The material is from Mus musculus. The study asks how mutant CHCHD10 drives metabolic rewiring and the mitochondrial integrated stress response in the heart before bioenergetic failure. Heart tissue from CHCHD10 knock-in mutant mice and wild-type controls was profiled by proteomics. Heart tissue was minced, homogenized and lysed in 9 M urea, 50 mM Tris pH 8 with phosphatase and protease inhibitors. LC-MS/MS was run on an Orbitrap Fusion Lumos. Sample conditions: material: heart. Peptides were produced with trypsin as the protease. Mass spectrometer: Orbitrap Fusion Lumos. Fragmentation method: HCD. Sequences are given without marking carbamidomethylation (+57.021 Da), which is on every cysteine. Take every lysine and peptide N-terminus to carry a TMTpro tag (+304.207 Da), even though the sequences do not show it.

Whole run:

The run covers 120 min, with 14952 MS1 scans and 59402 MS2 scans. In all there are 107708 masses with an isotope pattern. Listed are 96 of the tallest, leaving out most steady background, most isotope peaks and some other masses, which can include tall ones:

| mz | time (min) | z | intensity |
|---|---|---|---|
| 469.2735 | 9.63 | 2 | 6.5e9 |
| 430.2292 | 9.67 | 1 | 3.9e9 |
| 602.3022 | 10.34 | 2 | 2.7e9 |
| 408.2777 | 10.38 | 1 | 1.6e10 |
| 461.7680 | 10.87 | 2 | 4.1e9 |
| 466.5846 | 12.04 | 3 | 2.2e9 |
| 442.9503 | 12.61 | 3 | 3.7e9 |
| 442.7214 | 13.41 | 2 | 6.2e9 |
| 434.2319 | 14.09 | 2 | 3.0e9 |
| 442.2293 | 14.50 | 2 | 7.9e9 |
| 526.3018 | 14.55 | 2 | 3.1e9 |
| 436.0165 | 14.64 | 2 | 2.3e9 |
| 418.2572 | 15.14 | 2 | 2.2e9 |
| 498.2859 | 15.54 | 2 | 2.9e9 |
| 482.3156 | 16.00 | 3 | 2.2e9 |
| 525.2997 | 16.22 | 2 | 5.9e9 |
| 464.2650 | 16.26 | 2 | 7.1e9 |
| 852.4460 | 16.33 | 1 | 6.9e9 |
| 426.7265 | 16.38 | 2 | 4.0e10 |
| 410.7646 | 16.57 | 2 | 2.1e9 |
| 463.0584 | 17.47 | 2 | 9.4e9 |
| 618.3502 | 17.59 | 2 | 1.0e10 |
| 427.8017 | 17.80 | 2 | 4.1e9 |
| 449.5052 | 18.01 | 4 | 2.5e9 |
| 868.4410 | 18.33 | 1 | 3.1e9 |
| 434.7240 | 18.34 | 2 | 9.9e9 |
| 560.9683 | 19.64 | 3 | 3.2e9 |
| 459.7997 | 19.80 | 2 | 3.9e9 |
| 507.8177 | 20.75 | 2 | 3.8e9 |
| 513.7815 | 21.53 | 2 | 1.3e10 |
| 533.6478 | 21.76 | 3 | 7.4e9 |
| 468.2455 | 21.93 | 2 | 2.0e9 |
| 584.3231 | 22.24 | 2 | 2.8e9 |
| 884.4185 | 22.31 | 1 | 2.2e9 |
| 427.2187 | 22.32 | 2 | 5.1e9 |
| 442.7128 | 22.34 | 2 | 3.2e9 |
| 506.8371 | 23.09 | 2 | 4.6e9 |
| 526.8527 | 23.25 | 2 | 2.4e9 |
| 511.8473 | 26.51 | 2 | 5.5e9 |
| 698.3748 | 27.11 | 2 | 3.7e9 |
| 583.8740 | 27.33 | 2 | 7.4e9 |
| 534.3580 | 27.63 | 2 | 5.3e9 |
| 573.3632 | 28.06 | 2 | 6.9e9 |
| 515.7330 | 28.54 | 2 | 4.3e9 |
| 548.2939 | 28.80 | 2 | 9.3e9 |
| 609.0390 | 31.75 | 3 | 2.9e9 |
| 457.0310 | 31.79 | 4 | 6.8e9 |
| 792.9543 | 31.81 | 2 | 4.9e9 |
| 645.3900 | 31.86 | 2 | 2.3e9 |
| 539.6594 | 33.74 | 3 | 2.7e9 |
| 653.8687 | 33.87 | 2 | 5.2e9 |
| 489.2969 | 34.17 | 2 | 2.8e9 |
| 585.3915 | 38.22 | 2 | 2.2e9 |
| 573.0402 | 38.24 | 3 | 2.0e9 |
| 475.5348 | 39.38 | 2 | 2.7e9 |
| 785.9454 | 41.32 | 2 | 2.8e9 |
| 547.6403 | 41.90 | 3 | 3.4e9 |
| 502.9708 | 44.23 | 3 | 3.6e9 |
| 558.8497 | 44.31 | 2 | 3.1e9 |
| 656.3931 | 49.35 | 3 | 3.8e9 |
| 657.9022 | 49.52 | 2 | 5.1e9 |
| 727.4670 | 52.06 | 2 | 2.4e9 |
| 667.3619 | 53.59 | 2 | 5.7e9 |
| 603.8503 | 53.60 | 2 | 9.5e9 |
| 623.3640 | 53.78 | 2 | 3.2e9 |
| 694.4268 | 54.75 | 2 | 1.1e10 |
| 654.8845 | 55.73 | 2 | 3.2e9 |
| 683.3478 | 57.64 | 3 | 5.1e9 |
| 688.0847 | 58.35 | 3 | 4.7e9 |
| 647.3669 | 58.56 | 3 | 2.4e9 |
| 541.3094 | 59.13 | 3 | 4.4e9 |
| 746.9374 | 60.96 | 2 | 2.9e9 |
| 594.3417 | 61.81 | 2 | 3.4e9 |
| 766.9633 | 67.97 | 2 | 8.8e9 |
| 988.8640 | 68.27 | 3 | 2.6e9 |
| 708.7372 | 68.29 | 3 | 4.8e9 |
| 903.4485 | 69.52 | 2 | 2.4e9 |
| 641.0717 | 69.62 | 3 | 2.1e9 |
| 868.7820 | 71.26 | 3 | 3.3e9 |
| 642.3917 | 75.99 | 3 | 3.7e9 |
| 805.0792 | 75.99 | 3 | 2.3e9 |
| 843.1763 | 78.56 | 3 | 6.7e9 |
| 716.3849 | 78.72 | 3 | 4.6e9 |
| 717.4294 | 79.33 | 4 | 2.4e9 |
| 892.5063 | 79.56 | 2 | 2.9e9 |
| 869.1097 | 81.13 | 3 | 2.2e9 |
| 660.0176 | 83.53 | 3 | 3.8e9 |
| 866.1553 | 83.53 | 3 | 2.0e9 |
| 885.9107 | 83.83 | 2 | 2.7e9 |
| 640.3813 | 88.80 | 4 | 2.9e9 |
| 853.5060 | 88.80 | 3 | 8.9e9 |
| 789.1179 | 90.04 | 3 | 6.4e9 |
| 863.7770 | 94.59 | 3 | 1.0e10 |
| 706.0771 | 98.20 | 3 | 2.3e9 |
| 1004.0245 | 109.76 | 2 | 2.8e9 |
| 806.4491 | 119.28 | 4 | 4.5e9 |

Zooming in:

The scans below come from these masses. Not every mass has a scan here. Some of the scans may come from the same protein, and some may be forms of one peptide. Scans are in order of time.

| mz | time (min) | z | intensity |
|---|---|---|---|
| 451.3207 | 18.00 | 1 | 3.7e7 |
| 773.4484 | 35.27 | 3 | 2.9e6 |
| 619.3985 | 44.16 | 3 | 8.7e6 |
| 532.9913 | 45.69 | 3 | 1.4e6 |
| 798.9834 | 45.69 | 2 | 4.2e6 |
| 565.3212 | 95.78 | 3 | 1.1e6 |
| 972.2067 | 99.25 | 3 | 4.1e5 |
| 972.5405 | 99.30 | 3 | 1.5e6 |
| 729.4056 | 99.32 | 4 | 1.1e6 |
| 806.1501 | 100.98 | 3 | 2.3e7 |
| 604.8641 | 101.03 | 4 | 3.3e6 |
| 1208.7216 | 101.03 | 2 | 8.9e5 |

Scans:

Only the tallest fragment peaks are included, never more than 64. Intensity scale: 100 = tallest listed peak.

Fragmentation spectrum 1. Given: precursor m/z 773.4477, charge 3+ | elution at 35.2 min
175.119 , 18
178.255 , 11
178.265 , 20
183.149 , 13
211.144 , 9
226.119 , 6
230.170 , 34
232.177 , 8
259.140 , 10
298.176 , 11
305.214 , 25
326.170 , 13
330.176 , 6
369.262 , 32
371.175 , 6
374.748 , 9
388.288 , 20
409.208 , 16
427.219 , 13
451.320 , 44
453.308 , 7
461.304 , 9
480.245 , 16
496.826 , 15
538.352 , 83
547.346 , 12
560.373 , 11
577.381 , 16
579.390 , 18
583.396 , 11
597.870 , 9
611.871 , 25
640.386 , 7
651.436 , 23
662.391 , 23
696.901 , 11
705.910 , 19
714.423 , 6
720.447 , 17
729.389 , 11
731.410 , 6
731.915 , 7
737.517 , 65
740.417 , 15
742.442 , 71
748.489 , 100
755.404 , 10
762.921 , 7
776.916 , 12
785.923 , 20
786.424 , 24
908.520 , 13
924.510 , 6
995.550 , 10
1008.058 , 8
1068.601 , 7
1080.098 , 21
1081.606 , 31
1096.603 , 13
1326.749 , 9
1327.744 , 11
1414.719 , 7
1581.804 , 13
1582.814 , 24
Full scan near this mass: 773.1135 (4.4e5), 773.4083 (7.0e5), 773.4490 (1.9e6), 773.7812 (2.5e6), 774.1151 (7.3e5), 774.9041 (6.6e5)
Annotated peaks:
183.15: internal PL-CO
211.14: internal PL
298.18: internal PLS
305.21: cleaved tag
369.26: b1++
371.18: internal CPL
374.75: y4++
451.32: y1
453.31: b3++
496.83: b4++
538.35: y2
547.35: b5++
611.87: b6++
651.44: y3
662.39: b7++
696.90: b8-H2O++
705.91: b8++
737.52: b1
748.49: y4
776.92: b9-H2O++
785.92: b9++
786.42: b9++ M+1
908.52: y5
995.55: y6
1096.60: y7
1581.80: y12
1582.81: y12 M+1
Peptide candidates:
* KPASTETSCPLSK - 0.99
Protein: Phosphatidylinositol 3,4,5-trisphosphate 5-phosphatase 2 (Inppl1, Q6P549)

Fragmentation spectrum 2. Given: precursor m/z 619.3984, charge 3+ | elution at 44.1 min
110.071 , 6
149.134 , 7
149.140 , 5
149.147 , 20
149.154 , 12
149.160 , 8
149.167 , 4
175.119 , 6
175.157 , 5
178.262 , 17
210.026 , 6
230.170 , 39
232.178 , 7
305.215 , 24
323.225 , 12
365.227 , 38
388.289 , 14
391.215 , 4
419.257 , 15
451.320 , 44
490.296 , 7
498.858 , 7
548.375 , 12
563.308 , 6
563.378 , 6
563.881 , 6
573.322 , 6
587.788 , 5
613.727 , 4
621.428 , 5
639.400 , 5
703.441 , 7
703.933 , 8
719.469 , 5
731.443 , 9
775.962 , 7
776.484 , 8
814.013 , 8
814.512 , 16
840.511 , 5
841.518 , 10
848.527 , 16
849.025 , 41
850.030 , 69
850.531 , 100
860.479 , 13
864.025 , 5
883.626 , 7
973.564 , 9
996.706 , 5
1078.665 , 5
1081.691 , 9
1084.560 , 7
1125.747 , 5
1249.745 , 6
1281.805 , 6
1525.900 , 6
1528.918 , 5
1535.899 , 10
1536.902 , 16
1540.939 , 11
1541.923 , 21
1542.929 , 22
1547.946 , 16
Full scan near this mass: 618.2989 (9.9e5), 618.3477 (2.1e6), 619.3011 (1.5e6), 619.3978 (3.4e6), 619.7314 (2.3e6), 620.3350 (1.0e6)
Annotated peaks:
305.22: cleaved tag
419.26: b1
451.32: y1
490.30: b2
498.86: y3++
563.38: y4++
563.88: y4++ M+1
613.73: p-NH3+++
703.44: b7++
719.47: y7++
731.44: b4
860.48: b5
883.63: y2
973.56: b6
996.71: y3
1125.75: y4
Peptide candidates:
* NAQLELKK - 0.99
Protein: DnaJ homolog subfamily C member 7 (Dnajc7, Q9QYI3)

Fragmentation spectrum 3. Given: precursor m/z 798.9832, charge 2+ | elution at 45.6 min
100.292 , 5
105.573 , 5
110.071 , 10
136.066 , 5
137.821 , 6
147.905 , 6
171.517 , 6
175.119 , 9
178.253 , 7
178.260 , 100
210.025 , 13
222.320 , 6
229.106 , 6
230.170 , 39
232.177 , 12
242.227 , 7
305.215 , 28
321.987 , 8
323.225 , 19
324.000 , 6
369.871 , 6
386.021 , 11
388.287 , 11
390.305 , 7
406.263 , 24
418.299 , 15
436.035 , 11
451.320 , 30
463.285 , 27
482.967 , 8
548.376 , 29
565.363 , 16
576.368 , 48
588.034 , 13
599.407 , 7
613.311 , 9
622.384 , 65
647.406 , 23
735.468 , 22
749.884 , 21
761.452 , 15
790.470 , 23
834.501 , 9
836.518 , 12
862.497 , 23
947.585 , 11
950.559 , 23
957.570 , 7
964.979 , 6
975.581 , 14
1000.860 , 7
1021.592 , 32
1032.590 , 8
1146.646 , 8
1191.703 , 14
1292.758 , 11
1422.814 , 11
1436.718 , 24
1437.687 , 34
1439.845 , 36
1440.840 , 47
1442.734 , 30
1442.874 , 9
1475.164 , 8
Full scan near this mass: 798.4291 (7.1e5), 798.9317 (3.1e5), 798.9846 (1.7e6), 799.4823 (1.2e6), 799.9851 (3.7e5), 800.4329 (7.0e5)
Annotated peaks:
305.22: cleaved tag
406.26: b1
451.32: y1
463.29: b2
548.38: a3
565.36: y2
576.37: b3
622.38: y3
647.41: b4
735.47: y4
761.45: b5
790.47: p-NH3++
834.50: a6
836.52: y5
862.50: b6
947.59: a7
950.56: y6
957.57: b7-H2O
975.58: b7
1021.59: y7
1146.65: b9
1191.70: y9
Peptide candidates:
* TGIANTLGNK - 0.99
Protein: Phosphatidylinositol 3,4,5-trisphosphate 5-phosphatase 2 (Inppl1, Q6P549) (or a close relative)

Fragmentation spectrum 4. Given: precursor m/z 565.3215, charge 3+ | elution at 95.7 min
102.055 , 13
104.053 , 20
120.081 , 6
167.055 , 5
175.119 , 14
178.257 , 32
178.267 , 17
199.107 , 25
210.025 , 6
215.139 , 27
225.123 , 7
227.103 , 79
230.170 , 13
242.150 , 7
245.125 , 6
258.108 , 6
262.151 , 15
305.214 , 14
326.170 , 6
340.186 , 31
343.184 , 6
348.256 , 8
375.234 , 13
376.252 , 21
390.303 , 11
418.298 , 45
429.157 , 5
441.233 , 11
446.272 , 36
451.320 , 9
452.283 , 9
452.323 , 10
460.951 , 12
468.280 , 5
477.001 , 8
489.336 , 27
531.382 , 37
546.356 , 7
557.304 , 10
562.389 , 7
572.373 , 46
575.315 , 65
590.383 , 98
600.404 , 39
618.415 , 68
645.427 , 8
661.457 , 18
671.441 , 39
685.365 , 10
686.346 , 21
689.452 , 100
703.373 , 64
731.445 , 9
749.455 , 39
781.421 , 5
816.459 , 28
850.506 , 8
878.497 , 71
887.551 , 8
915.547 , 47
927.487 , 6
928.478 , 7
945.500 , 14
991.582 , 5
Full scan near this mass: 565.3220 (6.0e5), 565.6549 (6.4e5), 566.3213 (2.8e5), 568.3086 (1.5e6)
Annotated peaks:
102.06: immonium E
104.05: immonium M
175.12: y1
242.15: internal LQ
245.13: y2-NH3
258.11: internal QE
262.15: y2
305.21: cleaved tag
343.18: y6-H2O++
375.23: y3
390.30: a1
418.30: b1
446.27: y4
531.38: b2
557.30: y5-H2O
575.32: y5
600.40: b3-H2O
618.42: b3
685.37: y6-H2O
686.35: y6-NH3
703.37: y6
731.45: b4-H2O
749.46: b4
816.46: y7
850.51: a5
878.50: b5
927.49: y8-H2O
928.48: y8-NH3
945.50: y8
991.58: b6
Peptide candidates:
* LLSMELQEALSR - 0.99
Protein: Protein canopy homolog 4 (Cnpy4, Q8BQ47)

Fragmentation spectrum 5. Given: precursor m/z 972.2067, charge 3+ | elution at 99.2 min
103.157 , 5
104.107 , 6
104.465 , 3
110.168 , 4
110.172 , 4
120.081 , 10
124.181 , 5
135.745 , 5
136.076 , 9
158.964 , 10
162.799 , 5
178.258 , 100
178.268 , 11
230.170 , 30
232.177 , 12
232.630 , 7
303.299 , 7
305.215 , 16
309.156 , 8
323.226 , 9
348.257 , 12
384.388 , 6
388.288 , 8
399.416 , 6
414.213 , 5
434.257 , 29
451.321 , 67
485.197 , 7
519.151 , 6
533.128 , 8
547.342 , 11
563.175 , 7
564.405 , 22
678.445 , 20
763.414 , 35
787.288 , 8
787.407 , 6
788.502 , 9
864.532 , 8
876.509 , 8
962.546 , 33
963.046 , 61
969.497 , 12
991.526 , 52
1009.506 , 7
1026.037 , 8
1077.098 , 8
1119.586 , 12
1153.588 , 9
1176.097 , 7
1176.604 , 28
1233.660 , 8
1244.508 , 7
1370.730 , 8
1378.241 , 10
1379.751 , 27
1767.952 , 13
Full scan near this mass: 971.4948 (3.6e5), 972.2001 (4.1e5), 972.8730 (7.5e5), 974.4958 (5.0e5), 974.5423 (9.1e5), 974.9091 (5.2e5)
Annotated peaks:
136.08: immonium Y
305.22: cleaved tag
414.21: internal LWN
434.26: b1
451.32: y1
547.34: b2
564.41: y2
678.45: y3
763.41: b4
864.53: y4
876.51: b5
962.55: y13++
963.05: y13++ M+1
969.50: b14++
991.53: b6
1026.04: b15++
1176.10: b17++
Peptide candidates:
* ELTDLDYRPIAMQSLWNIK - 0.99
Protein: Phosphatidylinositol 3,4,5-trisphosphate 5-phosphatase 2 (Inppl1, Q6P549)

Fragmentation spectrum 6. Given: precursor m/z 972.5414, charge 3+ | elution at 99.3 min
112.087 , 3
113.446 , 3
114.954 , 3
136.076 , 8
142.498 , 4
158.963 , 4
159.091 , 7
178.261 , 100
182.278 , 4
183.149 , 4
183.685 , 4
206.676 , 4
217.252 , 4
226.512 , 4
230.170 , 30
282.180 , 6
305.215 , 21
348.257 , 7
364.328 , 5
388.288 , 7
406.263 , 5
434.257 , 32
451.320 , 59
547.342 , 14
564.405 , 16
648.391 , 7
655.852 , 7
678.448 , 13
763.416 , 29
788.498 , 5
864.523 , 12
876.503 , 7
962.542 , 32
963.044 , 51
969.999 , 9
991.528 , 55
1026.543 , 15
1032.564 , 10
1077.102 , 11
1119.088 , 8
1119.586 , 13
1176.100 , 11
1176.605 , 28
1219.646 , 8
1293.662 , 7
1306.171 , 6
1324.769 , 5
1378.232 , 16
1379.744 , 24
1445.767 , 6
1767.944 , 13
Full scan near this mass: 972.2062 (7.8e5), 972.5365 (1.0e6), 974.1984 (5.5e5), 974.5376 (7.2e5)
Annotated peaks:
112.09: immonium R-NH3
136.08: immonium Y
159.09: immonium W
282.18: internal PIA
305.22: cleaved tag
406.26: a1
434.26: b1
451.32: y1
547.34: b2
564.41: y2
648.39: b3
655.85: b8++
678.45: y3
763.42: b4
864.52: y4
876.50: b5
962.54: y13++
963.04: y13++ M+1
991.53: b6
1119.09: b16++
1119.59: b16++ M+1
1176.10: b17++
1176.61: b17++ M+1
1293.66: b8-NH3
Peptide candidates:
* ELTDLDYRPIAMQSLWNIK selected as M+1 - 0.90
* ELTDLDYRPIAMQ[+0.9840]SLWNIK - 0.05
Protein: Phosphatidylinositol 3,4,5-trisphosphate 5-phosphatase 2 (Inppl1, Q6P549)

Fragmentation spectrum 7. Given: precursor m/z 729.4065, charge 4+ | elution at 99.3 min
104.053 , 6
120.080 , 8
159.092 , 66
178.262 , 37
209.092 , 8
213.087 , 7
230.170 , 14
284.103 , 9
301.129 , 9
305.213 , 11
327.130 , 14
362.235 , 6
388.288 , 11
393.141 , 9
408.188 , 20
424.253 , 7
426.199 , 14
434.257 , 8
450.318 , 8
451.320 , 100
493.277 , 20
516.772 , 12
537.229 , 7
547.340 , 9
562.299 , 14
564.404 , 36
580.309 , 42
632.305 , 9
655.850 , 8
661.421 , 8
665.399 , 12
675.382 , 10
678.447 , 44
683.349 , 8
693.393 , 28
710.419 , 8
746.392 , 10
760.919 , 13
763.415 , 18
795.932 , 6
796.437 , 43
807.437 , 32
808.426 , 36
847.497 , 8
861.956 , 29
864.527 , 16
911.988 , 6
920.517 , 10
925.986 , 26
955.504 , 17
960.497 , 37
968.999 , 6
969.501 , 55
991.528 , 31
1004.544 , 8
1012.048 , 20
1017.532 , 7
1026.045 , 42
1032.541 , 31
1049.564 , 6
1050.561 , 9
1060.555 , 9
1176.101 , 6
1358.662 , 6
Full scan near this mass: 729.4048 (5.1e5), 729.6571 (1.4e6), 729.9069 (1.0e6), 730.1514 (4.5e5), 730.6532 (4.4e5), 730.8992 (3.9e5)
Same neutral mass as scan 5, in a different charge state and at about the same time. Recurring here: that scan's b6, b14++, b15++, b17++, y1, y2, y3 and y4.
Annotated peaks:
104.05: immonium M
159.09: immonium W
301.13: internal WN
305.21: cleaved tag
424.25: y4-NH3++
434.26: b1
451.32: y1
547.34: b2
564.40: y2
655.85: b8++
661.42: y3-NH3
678.45: y3
760.92: b10++
763.42: b4
796.44: b11++
847.50: y4-NH3
861.96: b12++
864.53: y4
925.99: b13++
960.50: b14-H2O++
969.50: b14++
991.53: b6
1017.53: b15-NH3++
1026.05: b15++
1176.10: b17++
Peptide candidates:
* ELTDLDYRPIAMQSLWNIK - 0.99
Protein: Phosphatidylinositol 3,4,5-trisphosphate 5-phosphatase 2 (Inppl1, Q6P549)

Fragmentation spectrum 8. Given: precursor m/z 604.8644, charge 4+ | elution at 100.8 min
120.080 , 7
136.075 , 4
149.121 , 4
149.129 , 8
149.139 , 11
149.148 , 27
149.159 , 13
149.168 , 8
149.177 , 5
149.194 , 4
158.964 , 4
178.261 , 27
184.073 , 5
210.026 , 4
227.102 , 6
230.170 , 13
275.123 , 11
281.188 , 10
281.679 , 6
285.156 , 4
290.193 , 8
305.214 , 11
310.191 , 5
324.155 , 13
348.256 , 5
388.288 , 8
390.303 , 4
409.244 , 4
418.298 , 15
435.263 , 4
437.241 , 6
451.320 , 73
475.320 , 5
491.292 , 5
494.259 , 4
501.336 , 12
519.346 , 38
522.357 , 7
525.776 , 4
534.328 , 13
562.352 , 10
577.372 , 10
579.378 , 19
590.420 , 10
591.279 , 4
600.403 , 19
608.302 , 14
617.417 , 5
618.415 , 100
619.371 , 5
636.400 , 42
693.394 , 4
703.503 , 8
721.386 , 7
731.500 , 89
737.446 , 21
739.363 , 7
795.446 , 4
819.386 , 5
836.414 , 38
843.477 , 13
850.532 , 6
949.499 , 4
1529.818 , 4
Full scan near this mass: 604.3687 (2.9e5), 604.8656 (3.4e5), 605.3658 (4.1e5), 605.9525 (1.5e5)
Annotated peaks:
227.10: internal PE
281.68: y2-NH3++
285.16: internal LGN
290.19: y2++
305.21: cleaved tag
310.19: y3-NH3++
324.16: internal PPE
390.30: a1
418.30: b1
437.24: internal LPPE
451.32: y1
494.26: internal PPELG
501.34: b2-H2O
519.35: b2
562.35: y2-NH3
579.38: y2
590.42: a3
600.40: b3-H2O
608.30: internal PPELGN
618.42: b3
619.37: y3-NH3
636.40: y3
703.50: a4
731.50: b4
737.45: y4
843.48: y13++
850.53: y5
Peptide candidates:
* LTVLPPELGNLDLTGQK - 0.99
Protein: Ras suppressor protein 1 (Rsu1, Q01730)

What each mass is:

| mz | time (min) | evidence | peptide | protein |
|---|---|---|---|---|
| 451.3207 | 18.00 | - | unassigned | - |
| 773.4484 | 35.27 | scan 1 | KPASTETSCPLSK | Inppl1 |
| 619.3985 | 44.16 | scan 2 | NAQLELKK | Dnajc7 |
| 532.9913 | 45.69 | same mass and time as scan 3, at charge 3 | TGIANTLGNK | Inppl1 (or a close relative) |
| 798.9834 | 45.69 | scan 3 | TGIANTLGNK | Inppl1 (or a close relative) |
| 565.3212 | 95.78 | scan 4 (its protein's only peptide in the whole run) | LLSMELQEALSR | Cnpy4 (rests on one peptide) |
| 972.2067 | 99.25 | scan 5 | ELTDLDYRPIAMQSLWNIK | Inppl1 |
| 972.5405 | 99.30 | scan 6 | ELTDLDYRPIAMQSLWNIK selected as M+1 | Inppl1 |
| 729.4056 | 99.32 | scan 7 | ELTDLDYRPIAMQSLWNIK | Inppl1 |
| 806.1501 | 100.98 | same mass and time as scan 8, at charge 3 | LTVLPPELGNLDLTGQK | Rsu1 |
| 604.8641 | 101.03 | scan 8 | LTVLPPELGNLDLTGQK | Rsu1 |
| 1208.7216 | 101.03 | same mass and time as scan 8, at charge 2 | LTVLPPELGNLDLTGQK | Rsu1 |

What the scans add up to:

- Scans 1, 3, 5, 6 and 7: 3 peptides of Phosphatidylinositol 3,4,5-trisphosphate 5-phosphatase 2 (Inppl1, Q6P549). These scans cover residues 492-510, 533-542 and 919-931 of its 1257 residues. 1 of the peptides could also come from a close relative.